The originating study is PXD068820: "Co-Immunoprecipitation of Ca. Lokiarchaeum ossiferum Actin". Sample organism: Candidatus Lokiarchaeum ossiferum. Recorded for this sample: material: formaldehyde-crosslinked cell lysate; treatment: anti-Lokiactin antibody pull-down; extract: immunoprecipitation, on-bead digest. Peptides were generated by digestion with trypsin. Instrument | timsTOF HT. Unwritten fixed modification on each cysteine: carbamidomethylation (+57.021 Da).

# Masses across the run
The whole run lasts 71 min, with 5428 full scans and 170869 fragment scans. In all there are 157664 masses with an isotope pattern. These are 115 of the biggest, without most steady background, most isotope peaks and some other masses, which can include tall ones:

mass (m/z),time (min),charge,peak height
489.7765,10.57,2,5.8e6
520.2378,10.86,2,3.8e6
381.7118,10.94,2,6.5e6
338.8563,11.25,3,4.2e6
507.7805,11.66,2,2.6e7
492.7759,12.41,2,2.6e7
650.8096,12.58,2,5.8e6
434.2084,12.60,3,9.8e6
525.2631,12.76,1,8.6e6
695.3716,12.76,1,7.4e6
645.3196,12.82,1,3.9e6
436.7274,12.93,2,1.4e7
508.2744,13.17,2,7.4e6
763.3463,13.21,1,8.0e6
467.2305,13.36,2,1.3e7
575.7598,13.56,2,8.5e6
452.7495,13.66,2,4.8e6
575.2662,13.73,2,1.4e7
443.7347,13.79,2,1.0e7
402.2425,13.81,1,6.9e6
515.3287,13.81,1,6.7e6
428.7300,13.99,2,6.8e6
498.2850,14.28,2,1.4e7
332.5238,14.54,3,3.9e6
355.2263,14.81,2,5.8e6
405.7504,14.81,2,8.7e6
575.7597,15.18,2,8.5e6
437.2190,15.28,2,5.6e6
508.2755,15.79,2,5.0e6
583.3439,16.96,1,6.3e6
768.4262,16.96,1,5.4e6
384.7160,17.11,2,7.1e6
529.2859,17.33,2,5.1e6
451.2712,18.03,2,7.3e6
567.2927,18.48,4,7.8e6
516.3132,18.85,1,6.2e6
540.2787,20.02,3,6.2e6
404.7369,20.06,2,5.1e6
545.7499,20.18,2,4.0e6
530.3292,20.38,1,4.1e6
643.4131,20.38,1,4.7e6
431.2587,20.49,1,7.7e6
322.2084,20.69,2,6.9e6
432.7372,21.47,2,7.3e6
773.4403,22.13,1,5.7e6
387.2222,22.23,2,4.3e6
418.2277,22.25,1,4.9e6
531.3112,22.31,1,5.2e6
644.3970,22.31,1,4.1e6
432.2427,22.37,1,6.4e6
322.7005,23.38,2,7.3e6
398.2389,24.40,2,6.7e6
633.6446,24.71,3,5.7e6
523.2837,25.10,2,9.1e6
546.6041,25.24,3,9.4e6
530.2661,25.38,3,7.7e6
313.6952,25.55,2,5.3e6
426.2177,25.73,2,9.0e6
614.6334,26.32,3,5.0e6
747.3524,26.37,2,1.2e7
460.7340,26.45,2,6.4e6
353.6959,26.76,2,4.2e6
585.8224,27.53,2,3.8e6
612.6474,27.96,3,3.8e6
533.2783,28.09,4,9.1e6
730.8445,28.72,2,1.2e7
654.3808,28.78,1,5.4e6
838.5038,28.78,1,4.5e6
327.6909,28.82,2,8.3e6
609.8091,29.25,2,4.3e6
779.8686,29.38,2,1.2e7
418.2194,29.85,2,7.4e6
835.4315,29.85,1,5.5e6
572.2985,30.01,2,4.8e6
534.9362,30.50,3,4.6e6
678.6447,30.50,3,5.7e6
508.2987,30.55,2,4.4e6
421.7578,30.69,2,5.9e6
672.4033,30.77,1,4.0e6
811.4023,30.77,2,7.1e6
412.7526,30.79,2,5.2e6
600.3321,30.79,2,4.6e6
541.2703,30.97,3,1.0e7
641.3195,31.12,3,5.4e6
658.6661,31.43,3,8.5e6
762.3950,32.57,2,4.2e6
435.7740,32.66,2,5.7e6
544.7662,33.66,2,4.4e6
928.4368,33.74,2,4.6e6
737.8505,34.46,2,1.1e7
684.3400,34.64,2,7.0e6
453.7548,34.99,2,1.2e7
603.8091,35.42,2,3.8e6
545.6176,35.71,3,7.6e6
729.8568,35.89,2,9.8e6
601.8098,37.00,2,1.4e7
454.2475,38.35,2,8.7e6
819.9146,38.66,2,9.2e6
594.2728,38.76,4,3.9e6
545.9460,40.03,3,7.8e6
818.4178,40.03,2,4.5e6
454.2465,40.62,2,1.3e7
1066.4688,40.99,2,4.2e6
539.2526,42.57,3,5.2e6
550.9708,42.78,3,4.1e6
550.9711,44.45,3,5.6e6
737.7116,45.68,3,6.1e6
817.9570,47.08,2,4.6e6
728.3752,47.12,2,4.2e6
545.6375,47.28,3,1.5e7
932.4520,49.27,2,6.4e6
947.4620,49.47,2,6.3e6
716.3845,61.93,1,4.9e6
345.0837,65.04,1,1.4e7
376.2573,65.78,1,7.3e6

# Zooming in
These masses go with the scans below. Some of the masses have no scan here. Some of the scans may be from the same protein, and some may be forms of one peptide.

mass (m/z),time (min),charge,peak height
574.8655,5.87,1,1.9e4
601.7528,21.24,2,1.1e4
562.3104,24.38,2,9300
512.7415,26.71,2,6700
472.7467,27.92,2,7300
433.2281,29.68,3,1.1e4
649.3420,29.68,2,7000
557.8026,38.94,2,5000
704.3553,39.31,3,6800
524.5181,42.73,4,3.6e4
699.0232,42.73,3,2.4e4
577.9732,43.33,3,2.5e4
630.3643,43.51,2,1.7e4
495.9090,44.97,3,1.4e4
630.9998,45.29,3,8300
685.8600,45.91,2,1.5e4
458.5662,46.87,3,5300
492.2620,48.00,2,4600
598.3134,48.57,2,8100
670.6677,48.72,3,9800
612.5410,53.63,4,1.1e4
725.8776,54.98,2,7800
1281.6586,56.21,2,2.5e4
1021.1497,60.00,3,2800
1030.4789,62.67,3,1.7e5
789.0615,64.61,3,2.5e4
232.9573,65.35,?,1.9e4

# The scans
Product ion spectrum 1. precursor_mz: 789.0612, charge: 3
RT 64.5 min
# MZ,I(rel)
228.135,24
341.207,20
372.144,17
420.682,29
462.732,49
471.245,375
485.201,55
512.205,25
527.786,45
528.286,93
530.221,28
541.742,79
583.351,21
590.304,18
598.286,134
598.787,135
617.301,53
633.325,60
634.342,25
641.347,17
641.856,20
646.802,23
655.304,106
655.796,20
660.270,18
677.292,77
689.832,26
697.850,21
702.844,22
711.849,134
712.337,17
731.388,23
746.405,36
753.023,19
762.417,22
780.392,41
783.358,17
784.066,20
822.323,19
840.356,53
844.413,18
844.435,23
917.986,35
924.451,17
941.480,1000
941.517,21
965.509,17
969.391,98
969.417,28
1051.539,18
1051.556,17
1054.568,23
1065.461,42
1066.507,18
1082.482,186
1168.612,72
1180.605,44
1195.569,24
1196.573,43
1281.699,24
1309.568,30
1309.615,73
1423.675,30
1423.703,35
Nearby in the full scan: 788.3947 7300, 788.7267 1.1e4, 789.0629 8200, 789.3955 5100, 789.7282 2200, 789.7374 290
Plausible peptides: unassigned

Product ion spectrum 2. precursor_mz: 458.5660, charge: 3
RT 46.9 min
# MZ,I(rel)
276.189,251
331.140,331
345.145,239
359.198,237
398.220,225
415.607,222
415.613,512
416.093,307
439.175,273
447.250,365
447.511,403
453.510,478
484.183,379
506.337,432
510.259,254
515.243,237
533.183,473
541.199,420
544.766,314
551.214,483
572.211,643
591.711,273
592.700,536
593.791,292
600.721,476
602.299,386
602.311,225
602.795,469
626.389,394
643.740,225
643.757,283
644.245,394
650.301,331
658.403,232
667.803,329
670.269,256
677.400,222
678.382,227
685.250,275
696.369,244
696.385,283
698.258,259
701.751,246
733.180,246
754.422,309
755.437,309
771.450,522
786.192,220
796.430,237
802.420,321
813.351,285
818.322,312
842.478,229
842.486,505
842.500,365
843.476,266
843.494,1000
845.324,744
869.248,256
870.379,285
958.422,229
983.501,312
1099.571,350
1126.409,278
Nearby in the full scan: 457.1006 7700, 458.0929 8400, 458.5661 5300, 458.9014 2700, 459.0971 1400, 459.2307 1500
Plausible peptides:
- GIDDMAQHFLVK: probable, 90%
Source protein: Thermosome subunit alpha (NEF87_003649, A0ABY6HV21)
Ions assigned: {"y4": 506.34, "y6 +QH": 771.45, "y7 +A": 842.49, "y10^2 +DDM": 602.30, "y6-NH3": 754.42, "y10-NH3^2": 593.79}

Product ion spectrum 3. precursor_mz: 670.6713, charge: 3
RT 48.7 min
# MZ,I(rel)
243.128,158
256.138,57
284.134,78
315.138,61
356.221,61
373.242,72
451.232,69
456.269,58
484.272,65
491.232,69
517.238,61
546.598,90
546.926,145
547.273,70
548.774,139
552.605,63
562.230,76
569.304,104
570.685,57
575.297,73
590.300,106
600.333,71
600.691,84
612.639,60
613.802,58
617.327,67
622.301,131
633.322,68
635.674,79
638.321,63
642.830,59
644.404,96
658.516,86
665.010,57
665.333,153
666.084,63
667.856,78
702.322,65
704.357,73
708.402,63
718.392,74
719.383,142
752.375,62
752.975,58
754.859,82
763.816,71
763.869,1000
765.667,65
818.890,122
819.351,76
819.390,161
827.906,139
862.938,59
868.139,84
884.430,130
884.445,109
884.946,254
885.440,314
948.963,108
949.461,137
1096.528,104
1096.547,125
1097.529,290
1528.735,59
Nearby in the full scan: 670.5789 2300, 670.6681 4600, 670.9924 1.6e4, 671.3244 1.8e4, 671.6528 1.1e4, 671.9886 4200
Plausible peptides:
- LEIQPWFPHSAEEVEAK: secure, 99%
Source protein: Small ribosomal subunit protein uS15 (rps15, A0ABY6HJY6)
Ions assigned: {"y5": 575.30, "y6 +E": 704.36, "y10": 1096.53, "y10^2": 548.77, "y11^2 +F": 622.30, "y13^2 +PW": 763.87, "y14^2 +Q": 827.91, "y15^2 +I": 884.45, "y16^2 +E": 948.96, "b3 +LEI": 356.22, "b4 +Q": 484.27, "y9-H2O^2": 491.23, "y13-H2O^2": 754.86, "y14-H2O^2": 818.89, "y14-NH3^2": 819.39, "y16^2+i": 949.46}

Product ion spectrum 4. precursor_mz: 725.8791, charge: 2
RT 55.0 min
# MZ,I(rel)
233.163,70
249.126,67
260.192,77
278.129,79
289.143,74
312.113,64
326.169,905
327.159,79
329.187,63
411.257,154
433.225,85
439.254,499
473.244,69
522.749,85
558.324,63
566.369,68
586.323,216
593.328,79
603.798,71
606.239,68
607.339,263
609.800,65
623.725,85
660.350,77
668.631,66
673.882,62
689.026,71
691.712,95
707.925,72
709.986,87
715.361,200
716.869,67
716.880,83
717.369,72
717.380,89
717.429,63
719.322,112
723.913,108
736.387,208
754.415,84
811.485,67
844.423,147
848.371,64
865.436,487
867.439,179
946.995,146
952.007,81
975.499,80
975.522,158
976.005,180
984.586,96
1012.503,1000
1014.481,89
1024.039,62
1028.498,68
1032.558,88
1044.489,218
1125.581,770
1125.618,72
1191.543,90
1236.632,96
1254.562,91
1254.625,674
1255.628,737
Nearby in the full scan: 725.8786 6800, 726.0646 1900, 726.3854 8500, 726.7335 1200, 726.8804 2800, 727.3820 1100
Plausible peptides:
- PVEIFEEAEFIK: secure, 99%
Source protein: 50S ribosomal protein L38e (NEF87_004025, A0ABY6HW31)
Ions assigned: {"y2 +IK": 260.19, "y5 +AEF": 607.34, "y6 +E": 736.39, "y7 +E": 865.44, "y7^2": 433.23, "y8 +F": 1012.50, "y9 +I": 1125.58, "y10 +E": 1254.63, "b3 +PVE": 326.17, "b4 +I": 439.25, "b5 +F": 586.32, "b6 +E": 715.36, "b7 +E": 844.42, "b9 +AE": 1044.49, "b10 +F": 1191.54, "y10-H2O": 1236.63, "a4": 411.26, "parent-H2O^2": 716.87, "parent-NH3^2": 717.37, "y10+i": 1255.63}

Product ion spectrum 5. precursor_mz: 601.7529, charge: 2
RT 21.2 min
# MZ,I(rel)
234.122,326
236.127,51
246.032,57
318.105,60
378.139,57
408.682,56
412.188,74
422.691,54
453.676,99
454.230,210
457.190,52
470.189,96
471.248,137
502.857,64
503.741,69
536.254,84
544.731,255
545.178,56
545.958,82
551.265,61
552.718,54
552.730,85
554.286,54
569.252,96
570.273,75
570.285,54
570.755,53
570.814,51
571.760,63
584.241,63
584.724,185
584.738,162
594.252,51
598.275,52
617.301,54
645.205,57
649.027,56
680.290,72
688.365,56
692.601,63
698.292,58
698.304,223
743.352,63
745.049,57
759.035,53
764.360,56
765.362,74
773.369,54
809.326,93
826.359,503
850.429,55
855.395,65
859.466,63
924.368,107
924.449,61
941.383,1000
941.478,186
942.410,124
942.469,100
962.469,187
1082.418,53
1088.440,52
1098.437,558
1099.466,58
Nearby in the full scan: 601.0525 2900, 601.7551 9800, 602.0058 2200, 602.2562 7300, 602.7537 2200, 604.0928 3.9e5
Plausible peptides:
- NFDQEDGSYK: secure, 99%
Source protein: Vitamin B12 import ATP-binding protein BtuD (NEF87_000850, A0ABY6HM24)
Ions assigned: {"y4": 454.23, "y5 +D": 569.25, "y6 +E": 698.30, "y7 +Q": 826.36, "y8 +D": 941.38, "y9 +F": 1088.44, "y9^2": 544.73, "y6-H2O": 680.29, "y7-NH3": 809.33, "y8-NH3": 924.37, "a2": 234.12}

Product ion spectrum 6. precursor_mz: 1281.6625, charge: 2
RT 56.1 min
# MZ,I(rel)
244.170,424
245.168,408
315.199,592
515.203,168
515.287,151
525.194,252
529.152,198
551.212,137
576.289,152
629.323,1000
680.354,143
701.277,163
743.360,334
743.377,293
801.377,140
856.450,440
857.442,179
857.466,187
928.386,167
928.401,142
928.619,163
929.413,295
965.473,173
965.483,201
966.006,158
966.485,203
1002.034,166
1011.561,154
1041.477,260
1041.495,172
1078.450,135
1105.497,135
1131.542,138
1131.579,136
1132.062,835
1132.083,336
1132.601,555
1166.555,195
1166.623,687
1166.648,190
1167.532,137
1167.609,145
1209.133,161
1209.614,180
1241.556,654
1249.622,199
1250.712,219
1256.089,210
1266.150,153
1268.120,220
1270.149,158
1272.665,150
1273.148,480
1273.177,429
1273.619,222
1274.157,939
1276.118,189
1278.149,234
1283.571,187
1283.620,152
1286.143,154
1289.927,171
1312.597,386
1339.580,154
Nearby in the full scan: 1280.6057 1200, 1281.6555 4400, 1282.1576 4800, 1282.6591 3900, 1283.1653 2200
Plausible peptides: unassigned

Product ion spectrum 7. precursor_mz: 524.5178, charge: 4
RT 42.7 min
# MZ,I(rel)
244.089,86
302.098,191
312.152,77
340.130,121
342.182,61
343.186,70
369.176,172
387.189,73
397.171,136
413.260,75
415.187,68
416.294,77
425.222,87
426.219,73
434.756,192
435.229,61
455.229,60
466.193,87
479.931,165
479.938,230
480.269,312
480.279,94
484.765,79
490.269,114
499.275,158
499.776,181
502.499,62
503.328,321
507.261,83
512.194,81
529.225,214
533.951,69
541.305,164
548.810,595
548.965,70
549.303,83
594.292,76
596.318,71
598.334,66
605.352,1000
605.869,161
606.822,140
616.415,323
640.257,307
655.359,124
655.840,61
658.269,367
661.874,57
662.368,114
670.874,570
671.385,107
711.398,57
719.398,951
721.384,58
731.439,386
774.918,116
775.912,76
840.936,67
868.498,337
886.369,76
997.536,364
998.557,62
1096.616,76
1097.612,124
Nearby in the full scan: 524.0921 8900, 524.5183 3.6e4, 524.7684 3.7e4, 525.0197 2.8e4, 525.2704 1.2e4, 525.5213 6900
Plausible peptides:
- EGDLNEPMLVEHDLSIRK: secure, 99%
Source protein: 3-ketoacyl-CoA thiolase (NEF87_001314, A0ABY6HRC0)
Ions assigned: {"y3 +IRK": 416.29, "y4 +S": 503.33, "y5 +L": 616.42, "y6 +D": 731.44, "y7 +H": 868.50, "y7^2": 434.76, "y8 +E": 997.54, "y8^2": 499.28, "y9 +V": 1096.62, "y9^2": 548.81, "y10^2 +L": 605.35, "y11^2 +M": 670.87, "y12^2 +P": 719.40, "y12^3": 479.93, "y14^2 +NE": 840.94, "b3 +EGD": 302.10, "b4 +L": 415.19, "b5 +N": 529.23, "b6 +E": 658.27, "b8 +PM": 886.37, "y8-H2O^2": 490.27, "y11-H2O^2": 661.87, "y11-NH3^2": 662.37, "y13-H2O^2": 774.92, "b4-H2O": 397.17, "b5-NH3": 512.19, "b6-H2O": 640.26, "a4": 387.19, "int(PML)": 342.18, "y8^2+i": 499.78}

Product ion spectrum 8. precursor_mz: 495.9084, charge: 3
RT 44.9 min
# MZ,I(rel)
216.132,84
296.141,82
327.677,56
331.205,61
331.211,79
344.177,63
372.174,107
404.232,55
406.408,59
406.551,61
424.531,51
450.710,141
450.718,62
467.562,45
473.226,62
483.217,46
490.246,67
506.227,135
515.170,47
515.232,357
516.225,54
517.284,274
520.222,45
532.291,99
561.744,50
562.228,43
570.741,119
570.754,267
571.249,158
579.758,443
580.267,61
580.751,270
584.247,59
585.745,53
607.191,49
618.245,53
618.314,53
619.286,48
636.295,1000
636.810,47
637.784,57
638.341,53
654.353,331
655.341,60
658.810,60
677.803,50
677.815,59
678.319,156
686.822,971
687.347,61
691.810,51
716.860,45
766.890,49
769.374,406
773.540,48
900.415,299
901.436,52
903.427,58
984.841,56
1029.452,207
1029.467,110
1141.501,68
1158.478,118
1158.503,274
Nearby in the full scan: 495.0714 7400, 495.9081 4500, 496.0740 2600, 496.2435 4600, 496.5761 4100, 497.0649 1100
Plausible peptides:
- ITIEEMDHWGVR: secure, 99%
Source protein: 3-ketoacyl-CoA thiolase (NEF87_001314, A0ABY6HRC0)
Ions assigned: {"y3 +GVR": 331.21, "y4 +W": 517.28, "y5 +H": 654.35, "y5^2": 327.68, "y6 +D": 769.37, "y7 +M": 900.42, "y7^2": 450.71, "y8 +E": 1029.45, "y8^2": 515.23, "y9 +E": 1158.50, "y9^2": 579.76, "y10^2 +I": 636.30, "y10^3": 424.53, "y11^2 +T": 686.82, "y8-H2O^2": 506.23, "y9-H2O^2": 570.75, "y9-NH3^2": 571.25, "y11-H2O^2": 677.82, "int(IEE)": 372.17, "int(TIEE)": 473.23}

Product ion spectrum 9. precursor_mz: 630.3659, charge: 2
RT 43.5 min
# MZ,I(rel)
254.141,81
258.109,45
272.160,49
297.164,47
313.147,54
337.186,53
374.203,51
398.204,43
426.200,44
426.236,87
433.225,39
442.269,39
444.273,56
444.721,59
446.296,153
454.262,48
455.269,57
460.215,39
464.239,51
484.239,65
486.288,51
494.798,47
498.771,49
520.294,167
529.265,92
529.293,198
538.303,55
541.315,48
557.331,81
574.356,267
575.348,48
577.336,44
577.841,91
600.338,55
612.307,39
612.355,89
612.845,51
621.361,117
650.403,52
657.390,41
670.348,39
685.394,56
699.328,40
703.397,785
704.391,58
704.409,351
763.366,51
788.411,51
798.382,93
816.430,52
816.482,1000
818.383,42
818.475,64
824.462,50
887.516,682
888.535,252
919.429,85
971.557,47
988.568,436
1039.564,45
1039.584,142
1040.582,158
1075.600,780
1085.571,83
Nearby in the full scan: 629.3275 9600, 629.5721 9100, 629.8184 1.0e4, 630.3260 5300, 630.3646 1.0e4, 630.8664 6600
Plausible peptides:
- ALSTAIEQSVLK: secure, 99%
Source protein: 50S ribosomal protein L1 (NEF87_004208, A0ABY6HWL4)
Ions assigned: {"y4": 446.30, "y5 +Q": 574.36, "y6 +E": 703.40, "y7 +I": 816.48, "y8 +A": 887.52, "y9 +T": 988.57, "y10 +S": 1075.60, "y10^2": 538.30, "b3 +ALS": 272.16, "b6 +TAI": 557.33, "y6-H2O": 685.39, "y10-H2O^2": 529.29, "b5-H2O": 426.24, "parent-H2O^2": 621.36, "int(EQ)": 258.11}

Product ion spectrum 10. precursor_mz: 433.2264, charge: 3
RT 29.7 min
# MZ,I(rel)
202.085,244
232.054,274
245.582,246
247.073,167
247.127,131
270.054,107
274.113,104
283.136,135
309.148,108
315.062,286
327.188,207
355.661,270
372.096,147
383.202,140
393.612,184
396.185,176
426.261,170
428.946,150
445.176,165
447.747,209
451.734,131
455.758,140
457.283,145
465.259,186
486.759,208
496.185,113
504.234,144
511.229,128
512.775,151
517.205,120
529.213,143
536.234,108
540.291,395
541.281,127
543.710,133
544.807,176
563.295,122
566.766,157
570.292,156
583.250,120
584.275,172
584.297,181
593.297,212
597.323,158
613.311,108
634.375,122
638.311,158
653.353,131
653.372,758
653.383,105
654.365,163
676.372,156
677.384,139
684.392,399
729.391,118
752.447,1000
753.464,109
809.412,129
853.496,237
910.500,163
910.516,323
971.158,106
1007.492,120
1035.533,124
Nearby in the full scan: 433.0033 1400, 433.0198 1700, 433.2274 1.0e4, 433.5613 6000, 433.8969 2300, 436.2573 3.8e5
Plausible peptides:
- ICNGTVIDHIR: secure, 99%
Source protein: Aspartate carbamoyltransferase regulatory chain (pyrI, A0ABY6HV22)
Ions assigned: {"y4": 540.29, "y5 +I": 653.37, "y5^2": 327.19, "y6 +V": 752.45, "y7 +T": 853.50, "y8 +G": 910.52, "y8^2": 455.76, "y9^2 +N": 512.78, "y10-NH3^2": 584.28, "b5-NH3": 529.21}

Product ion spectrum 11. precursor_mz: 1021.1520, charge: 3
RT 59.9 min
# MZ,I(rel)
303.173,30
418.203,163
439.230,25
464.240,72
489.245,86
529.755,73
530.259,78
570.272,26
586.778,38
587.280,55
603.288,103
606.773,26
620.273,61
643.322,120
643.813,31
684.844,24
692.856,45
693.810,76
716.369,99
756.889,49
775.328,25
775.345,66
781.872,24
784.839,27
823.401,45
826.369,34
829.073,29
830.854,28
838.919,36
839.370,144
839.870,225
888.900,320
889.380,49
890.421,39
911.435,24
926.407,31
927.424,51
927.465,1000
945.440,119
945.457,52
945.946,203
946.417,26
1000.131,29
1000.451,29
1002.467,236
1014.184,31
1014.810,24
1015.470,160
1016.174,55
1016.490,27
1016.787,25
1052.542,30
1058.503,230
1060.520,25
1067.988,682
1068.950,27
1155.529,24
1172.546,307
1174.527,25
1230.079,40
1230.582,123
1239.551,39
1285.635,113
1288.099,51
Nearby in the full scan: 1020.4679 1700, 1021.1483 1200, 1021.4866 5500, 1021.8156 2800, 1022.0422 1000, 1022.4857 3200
Plausible peptides: unassigned

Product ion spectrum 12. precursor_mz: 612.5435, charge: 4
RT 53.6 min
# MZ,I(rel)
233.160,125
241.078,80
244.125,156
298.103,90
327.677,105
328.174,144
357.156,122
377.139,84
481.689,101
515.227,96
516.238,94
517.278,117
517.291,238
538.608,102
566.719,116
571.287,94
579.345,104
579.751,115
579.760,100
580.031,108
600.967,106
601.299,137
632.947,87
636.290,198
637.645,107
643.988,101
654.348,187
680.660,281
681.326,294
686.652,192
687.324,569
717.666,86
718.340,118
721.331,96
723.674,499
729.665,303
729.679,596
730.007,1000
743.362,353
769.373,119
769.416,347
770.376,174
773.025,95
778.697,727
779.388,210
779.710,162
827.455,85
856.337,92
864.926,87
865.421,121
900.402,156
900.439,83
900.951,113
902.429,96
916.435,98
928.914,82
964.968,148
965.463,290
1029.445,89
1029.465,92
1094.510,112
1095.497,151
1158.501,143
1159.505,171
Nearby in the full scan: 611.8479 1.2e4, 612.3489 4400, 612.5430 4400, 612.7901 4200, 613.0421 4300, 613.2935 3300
Against scan 8, this peptide measures about 961.44 Da heavier. The peaks in common include that scan's y5^2, y6, y7, y8, y8^2, y9, y9^2 and y10^2.
Plausible peptides:
- LFEEEADKITIEEMDHWGVR: secure, 99%
Source protein: 3-ketoacyl-CoA thiolase (NEF87_001314, A0ABY6HRC0)
Ions assigned: {"y4": 517.29, "y5 +H": 654.35, "y5^2": 327.68, "y6 +D": 769.37, "y7 +M": 900.40, "y8 +E": 1029.47, "y8^2": 515.23, "y9 +E": 1158.50, "y9^2": 579.75, "y10^2 +I": 636.29, "y12^2 +IT": 743.36, "y13^3 +K": 538.61, "y14^2 +D": 864.93, "y15^2 +A": 900.44, "y16^2 +E": 964.97, "y17^3 +E": 686.65, "y18^3 +E": 729.68, "y19^3 +F": 778.70, "y18^3+i": 730.01, "y14^2+i": 865.42, "y16^2+i": 965.46, "y9+i": 1159.51}

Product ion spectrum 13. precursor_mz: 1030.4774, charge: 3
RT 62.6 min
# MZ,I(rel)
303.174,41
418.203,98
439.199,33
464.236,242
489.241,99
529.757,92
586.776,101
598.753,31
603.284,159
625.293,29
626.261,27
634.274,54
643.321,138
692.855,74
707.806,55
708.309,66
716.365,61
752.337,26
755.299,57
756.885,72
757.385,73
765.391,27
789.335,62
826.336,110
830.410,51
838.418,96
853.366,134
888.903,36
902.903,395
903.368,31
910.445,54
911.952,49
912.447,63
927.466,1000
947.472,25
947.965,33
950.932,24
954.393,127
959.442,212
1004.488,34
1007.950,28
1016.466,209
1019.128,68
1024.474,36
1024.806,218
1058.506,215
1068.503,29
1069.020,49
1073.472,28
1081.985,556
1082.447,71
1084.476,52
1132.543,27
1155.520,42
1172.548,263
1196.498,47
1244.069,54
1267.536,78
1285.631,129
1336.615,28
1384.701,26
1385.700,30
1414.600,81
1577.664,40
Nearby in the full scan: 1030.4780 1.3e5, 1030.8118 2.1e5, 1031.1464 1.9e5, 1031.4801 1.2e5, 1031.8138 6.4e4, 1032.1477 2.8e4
Plausible peptides: no confident match

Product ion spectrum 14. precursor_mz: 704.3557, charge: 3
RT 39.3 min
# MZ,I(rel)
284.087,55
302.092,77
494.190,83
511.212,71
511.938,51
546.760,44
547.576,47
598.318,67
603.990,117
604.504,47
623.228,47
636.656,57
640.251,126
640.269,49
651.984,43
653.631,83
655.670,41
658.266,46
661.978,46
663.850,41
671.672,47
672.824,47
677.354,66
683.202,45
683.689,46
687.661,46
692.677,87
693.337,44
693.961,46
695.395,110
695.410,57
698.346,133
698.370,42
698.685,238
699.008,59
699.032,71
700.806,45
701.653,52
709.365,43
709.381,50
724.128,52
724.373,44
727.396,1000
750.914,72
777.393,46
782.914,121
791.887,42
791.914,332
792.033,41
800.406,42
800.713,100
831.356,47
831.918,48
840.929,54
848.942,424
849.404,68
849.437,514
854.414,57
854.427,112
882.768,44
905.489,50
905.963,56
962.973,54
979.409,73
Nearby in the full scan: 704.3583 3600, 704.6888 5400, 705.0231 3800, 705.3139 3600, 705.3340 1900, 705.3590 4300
Plausible peptides:
- EGDLNEPM(+15.99)LVEHDLSIRK: outside chance, 35%
Source protein: 3-ketoacyl-CoA thiolase (NEF87_001314, A0ABY6HRC0), if the peptide is right
Ions assigned: {"y12^2": 727.40, "y13^2 +E": 791.91, "y14^2 +N": 848.94, "y15^2 +L": 905.49, "y15^3": 603.99, "b6": 658.27, "y12-CH4SO^2": 695.40, "y13-H2O^2": 782.91, "b3-H2O": 284.09, "b5-H2O": 511.21, "b6-H2O": 640.25, "parent-H2O^3": 698.35, "parent-NH3^3": 698.69, "y14^2+i": 849.44}

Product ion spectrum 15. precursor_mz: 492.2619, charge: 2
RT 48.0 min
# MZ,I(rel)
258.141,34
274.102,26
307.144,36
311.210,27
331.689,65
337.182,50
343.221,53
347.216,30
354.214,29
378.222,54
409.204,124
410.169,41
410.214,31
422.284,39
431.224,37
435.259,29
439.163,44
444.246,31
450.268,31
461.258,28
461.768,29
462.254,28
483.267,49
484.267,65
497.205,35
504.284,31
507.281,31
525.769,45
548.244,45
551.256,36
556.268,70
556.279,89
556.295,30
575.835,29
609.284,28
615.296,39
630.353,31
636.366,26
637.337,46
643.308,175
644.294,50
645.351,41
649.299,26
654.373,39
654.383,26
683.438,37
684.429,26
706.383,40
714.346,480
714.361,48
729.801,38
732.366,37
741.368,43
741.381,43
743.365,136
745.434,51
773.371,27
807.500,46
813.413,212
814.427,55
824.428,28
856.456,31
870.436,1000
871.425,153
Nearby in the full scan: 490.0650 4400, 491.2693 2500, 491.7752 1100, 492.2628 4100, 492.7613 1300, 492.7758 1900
Plausible peptides:
- IGVASFFDK: probable, 95%
Source protein: 3-hydroxypropionyl-coenzyme A dehydratase (NEF87_002232, A0ABY6HR08)
Ions assigned: {"y3 +FDK": 409.20, "y4 +F": 556.28, "y5 +S": 643.31, "y6 +A": 714.35, "y7 +V": 813.41, "y8 +G": 870.44, "int(FFD)": 410.17, "int(SFFD)": 497.21}

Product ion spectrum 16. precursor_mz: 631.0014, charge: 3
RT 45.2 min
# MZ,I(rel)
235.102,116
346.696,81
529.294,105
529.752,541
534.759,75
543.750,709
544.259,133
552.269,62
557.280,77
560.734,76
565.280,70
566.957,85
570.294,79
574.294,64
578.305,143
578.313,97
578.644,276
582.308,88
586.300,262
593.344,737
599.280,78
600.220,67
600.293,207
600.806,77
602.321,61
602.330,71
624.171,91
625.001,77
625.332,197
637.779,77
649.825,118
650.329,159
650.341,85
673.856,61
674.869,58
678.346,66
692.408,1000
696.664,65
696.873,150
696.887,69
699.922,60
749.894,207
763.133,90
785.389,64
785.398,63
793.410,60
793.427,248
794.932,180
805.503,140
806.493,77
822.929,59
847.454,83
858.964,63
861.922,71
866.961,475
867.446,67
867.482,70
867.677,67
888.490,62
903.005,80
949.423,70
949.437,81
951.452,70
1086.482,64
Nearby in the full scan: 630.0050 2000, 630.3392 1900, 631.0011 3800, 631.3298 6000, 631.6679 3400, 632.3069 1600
Plausible peptides:
- SAFSEVRGDHLVGFTLR: secure, 99%
Source protein: 3-ketoacyl-CoA thiolase (NEF87_001314, A0ABY6HRC0)
Ions assigned: {"y5": 593.34, "y6 +V": 692.41, "y7 +L": 805.50, "y9^2 +DH": 529.29, "y14^2": 793.43, "y15^2 +F": 866.96, "y15^3": 578.31, "b9": 949.44, "b10 +H": 1086.48, "b10^2": 543.75, "b11^2 +L": 600.29, "b12^2 +V": 649.83, "b13^2 +G": 678.35, "parent-H2O^3": 625.00, "parent-NH3^3": 625.33, "b12^2+i": 650.33}

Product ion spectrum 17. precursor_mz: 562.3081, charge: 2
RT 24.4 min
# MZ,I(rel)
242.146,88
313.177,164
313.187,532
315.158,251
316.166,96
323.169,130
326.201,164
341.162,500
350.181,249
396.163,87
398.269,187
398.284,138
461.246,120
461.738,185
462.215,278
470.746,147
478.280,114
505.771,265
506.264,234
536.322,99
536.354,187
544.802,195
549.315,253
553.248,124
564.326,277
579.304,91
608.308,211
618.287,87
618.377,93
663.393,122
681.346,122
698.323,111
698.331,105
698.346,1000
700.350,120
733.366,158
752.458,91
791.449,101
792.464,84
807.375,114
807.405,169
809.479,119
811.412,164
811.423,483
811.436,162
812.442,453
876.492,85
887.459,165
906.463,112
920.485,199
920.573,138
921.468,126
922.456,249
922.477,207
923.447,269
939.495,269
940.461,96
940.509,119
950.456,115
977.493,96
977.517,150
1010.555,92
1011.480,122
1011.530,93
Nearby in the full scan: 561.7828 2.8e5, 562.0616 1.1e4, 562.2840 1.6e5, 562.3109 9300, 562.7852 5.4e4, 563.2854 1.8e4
Plausible peptides:
- LAQLHVEEGK: secure, 99%
Source protein: Methionine aminopeptidase 1, mitochondrial (NEF87_001795, A0ABY6HPR6)
Ions assigned: {"y4": 462.22, "y6 +HV": 698.35, "y7 +L": 811.44, "y8 +Q": 939.50, "y9^2 +A": 505.77, "b3 +LAQ": 313.19, "b7": 791.45, "b8 +E": 920.49, "b9 +G": 977.52, "y6-NH3^2": 341.16, "y8-H2O": 921.47, "y8-NH3": 922.46, "y8-H2O^2": 461.25, "y8-NH3^2": 461.74, "int(QLHV)": 478.28}

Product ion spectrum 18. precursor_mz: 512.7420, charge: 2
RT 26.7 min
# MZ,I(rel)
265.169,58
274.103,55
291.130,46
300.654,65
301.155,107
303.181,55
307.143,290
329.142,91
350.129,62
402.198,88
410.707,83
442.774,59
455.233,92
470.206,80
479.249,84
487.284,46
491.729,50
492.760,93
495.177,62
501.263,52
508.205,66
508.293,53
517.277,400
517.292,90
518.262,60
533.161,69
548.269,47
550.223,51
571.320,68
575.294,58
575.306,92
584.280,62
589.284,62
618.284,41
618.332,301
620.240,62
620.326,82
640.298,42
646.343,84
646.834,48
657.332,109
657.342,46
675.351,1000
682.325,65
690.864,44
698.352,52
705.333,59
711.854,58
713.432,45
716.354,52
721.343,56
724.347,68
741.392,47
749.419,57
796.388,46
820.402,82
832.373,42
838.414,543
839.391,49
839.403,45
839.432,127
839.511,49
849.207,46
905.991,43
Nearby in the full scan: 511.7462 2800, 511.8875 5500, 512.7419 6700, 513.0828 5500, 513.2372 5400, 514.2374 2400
Plausible peptides:
- DAYGTPLCK: secure, 99%
Source protein: Small ribosomal subunit protein uS15 (rps15, A0ABY6HJY6)
Ions assigned: {"y2 +CK": 307.14, "y4 +PL": 517.28, "y5 +T": 618.33, "y6 +G": 675.35, "y7 +Y": 838.41, "y8^2 +A": 455.23, "b3 +DAY": 350.13, "b5 +GT": 508.21, "y5-NH3^2": 301.16, "y6-H2O": 657.34, "y7-H2O": 820.40, "y7-H2O^2": 410.71}

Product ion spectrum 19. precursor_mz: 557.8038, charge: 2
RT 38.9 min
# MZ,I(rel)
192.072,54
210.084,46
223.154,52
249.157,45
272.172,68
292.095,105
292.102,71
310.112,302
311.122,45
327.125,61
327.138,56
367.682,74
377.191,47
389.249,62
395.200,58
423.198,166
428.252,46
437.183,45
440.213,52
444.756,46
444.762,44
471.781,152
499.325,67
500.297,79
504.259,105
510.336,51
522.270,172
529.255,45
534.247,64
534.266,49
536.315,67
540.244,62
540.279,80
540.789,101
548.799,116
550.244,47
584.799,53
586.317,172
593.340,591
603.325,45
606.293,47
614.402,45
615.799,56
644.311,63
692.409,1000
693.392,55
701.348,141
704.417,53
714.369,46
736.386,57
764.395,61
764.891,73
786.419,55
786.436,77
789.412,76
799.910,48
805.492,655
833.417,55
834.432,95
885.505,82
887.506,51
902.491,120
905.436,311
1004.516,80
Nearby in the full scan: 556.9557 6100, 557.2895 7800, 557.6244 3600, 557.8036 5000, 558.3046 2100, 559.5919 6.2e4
Relative to scan 16, this peptide measures about 776.39 Da lighter. Shared peaks include scan 16's y5, y6 and y7.
Plausible peptides:
- GDHLVGFTLR: secure, 99%
Source protein: 3-ketoacyl-CoA thiolase (NEF87_001314, A0ABY6HRC0)
Ions assigned: {"y3 +TLR": 389.25, "y4 +F": 536.32, "y5 +G": 593.34, "y6 +V": 692.41, "y7 +L": 805.49, "y8^2 +H": 471.78, "b3 +GDH": 310.11, "b4 +L": 423.20, "b5 +V": 522.27, "b3-H2O": 292.10, "b5-H2O": 504.26, "parent-H2O^2": 548.80}

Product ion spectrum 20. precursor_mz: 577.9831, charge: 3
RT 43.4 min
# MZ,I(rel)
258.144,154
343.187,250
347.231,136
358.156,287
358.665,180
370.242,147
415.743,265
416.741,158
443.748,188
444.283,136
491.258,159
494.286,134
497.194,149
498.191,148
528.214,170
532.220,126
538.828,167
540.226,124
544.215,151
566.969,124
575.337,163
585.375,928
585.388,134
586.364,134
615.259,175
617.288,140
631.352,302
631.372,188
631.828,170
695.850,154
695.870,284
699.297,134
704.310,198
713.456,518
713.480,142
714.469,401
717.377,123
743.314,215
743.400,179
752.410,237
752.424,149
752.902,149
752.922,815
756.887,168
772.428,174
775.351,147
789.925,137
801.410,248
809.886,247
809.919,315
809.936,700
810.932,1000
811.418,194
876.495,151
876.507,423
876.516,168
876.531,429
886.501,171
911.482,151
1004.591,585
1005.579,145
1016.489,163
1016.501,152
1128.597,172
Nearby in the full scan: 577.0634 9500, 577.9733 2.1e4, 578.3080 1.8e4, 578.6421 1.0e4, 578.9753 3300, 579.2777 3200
Plausible peptides:
- IDLEDAAQYKPTVIR: secure, 99%
Source protein: VWFA domain-containing protein (NEF87_002797, A0ABY6HUH9)
Ions assigned: {"y5": 585.38, "y6 +K": 713.46, "y7 +Y": 876.53, "y8 +Q": 1004.59, "y11^2 +DAA": 631.35, "y12^2 +E": 695.87, "y13^2 +L": 752.41, "y14^2 +D": 809.92, "y3-NH3": 370.24, "y8-NH3^2": 494.29, "y13-H2O^2": 743.40, "y14-NH3^2": 801.41}

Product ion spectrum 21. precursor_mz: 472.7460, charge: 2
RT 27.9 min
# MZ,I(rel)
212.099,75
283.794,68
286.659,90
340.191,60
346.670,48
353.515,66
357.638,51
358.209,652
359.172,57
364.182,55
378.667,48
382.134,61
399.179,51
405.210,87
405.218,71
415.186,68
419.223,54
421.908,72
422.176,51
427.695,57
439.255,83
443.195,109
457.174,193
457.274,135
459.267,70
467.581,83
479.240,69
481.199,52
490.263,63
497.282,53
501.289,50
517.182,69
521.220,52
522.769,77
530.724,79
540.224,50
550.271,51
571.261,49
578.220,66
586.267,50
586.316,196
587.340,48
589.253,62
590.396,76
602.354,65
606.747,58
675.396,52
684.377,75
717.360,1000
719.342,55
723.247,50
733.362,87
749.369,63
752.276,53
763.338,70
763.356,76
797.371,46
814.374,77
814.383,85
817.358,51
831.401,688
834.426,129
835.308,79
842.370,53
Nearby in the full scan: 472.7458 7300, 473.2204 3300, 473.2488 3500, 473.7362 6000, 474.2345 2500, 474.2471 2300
Plausible peptides:
- INMEVPNK: secure, 99%
Source protein: VWFA domain-containing protein (NEF87_002797, A0ABY6HUH9)
Ions assigned: {"y3 +PNK": 358.21, "y4 +V": 457.27, "y5 +E": 586.32, "y6 +M": 717.36, "y7 +N": 831.40, "b3 +INM": 359.17, "y7-NH3": 814.37}

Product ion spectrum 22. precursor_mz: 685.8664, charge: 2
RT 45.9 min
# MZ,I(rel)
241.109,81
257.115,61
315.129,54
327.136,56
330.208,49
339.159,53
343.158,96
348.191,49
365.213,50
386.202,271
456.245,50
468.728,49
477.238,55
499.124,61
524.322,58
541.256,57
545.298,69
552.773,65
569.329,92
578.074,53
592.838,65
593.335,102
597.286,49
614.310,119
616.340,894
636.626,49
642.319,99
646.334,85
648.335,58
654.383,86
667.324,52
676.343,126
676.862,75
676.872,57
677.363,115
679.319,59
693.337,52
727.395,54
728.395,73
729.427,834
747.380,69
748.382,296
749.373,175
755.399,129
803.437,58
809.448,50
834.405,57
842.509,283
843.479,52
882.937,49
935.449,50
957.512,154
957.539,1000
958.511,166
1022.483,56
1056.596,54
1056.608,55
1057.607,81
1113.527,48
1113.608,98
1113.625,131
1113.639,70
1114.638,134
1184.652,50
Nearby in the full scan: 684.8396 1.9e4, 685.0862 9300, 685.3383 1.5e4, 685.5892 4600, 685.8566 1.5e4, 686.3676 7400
Plausible peptides:
- NDIAN(+0.98)ILNQINK: uncertain, 55%
Source protein: FAD-binding PCMH-type domain-containing protein (NEF87_001188, A0ABY6HN13), if the peptide is right
Ions assigned: {"y5": 616.34, "y6 +L": 729.43, "y6^2": 365.21, "y7 +I": 842.51, "y8 +N(+0.98)": 957.54, "b3 +NDI": 343.16, "b6 +AN(+0.98)I": 642.32, "b7 +L": 755.40, "a7": 727.40, "parent-H2O^2": 676.86, "parent-NH3^2": 677.36, "int(N(+0.98)ILN)": 456.25}

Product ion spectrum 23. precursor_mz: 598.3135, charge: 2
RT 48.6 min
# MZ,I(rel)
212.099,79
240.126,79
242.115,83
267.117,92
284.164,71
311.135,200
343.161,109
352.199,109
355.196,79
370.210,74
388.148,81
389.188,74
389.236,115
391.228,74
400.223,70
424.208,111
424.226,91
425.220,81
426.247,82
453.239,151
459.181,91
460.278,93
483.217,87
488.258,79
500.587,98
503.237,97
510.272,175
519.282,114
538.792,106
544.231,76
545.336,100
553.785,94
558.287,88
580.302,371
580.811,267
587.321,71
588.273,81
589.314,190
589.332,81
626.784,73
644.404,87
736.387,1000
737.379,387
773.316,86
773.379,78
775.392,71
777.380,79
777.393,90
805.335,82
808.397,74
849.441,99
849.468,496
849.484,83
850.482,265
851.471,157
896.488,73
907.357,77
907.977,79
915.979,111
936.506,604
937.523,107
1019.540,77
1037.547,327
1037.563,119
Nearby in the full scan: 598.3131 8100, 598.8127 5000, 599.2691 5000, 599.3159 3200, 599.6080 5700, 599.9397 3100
Plausible peptides:
- GTTSLFEALEK: secure, 99%
Source protein: VWFA domain-containing protein (NEF87_002797, A0ABY6HUH9)
Ions assigned: {"y3 +LEK": 389.24, "y4 +A": 460.28, "y5 +E": 589.31, "y6 +F": 736.39, "y7 +L": 849.47, "y8 +S": 936.51, "y9 +T": 1037.55, "y9^2": 519.28, "y9-H2O": 1019.54, "y9-H2O^2": 510.27, "b3-H2O": 242.12}

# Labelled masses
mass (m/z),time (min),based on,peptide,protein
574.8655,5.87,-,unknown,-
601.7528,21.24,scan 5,NFDQEDGSYK,Vitamin B12 import ATP-binding protein BtuD (A0ABY6HM24)
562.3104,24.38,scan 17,LAQLHVEEGK,"Methionine aminopeptidase 1, mitochondrial (A0ABY6HPR6)"
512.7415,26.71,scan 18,DAYGTPLCK,rps15
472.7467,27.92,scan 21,INMEVPNK,VWFA domain-containing protein (A0ABY6HUH9)
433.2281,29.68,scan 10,ICNGTVIDHIR,pyrI
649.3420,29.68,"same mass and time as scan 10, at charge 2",ICNGTVIDHIR,pyrI
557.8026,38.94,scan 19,GDHLVGFTLR,3-ketoacyl-CoA thiolase (A0ABY6HRC0)
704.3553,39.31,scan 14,EGDLNEPM(+15.99)LVEHDLSIRK (only a guess),"3-ketoacyl-CoA thiolase (A0ABY6HRC0), if the peptide is right"
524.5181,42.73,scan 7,EGDLNEPMLVEHDLSIRK,3-ketoacyl-CoA thiolase (A0ABY6HRC0)
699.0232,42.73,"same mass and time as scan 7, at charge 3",EGDLNEPMLVEHDLSIRK,3-ketoacyl-CoA thiolase (A0ABY6HRC0)
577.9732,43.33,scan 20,IDLEDAAQYKPTVIR,VWFA domain-containing protein (A0ABY6HUH9)
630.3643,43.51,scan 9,ALSTAIEQSVLK,50S ribosomal protein L1 (A0ABY6HWL4)
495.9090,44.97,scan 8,ITIEEMDHWGVR,3-ketoacyl-CoA thiolase (A0ABY6HRC0)
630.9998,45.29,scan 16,SAFSEVRGDHLVGFTLR,3-ketoacyl-CoA thiolase (A0ABY6HRC0)
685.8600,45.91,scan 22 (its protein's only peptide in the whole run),NDIAN(+0.98)ILNQINK (uncertain),"FAD-binding PCMH-type domain-containing protein (A0ABY6HN13), if the peptide is right (rests on one peptide)"
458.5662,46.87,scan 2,GIDDMAQHFLVK,Thermosome subunit alpha (A0ABY6HV21)
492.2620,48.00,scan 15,IGVASFFDK,3-hydroxypropionyl-coenzyme A dehydratase (A0ABY6HR08)
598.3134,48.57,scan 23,GTTSLFEALEK,VWFA domain-containing protein (A0ABY6HUH9)
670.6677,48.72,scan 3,LEIQPWFPHSAEEVEAK,rps15
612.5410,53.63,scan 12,LFEEEADKITIEEMDHWGVR,3-ketoacyl-CoA thiolase (A0ABY6HRC0)
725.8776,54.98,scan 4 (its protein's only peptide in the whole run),PVEIFEEAEFIK,50S ribosomal protein L38e (A0ABY6HW31) (rests on one peptide)
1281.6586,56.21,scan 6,unknown,-
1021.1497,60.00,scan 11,unknown,-
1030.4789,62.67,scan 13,unknown,-
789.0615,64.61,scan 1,unknown,-
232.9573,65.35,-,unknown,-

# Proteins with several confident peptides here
- Scans 3 and 18: 2 peptides of Small ribosomal subunit protein uS15 (rps15, A0ABY6HJY6). These scans cover residues 20-36 and 56-64 of its 151 residues.
- Scans 7, 8, 12, 16 and 19: 5 peptides of 3-ketoacyl-CoA thiolase (NEF87_001314, A0ABY6HRC0). These scans cover residues 28-44, 179-198 and 224-241 of its 437 residues. Scan 14 may belong here too.
- Scans 20, 21 and 23: 3 peptides of VWFA domain-containing protein (NEF87_002797, A0ABY6HUH9). These scans cover residues 116-126, 250-264 and 303-310 of its 384 residues.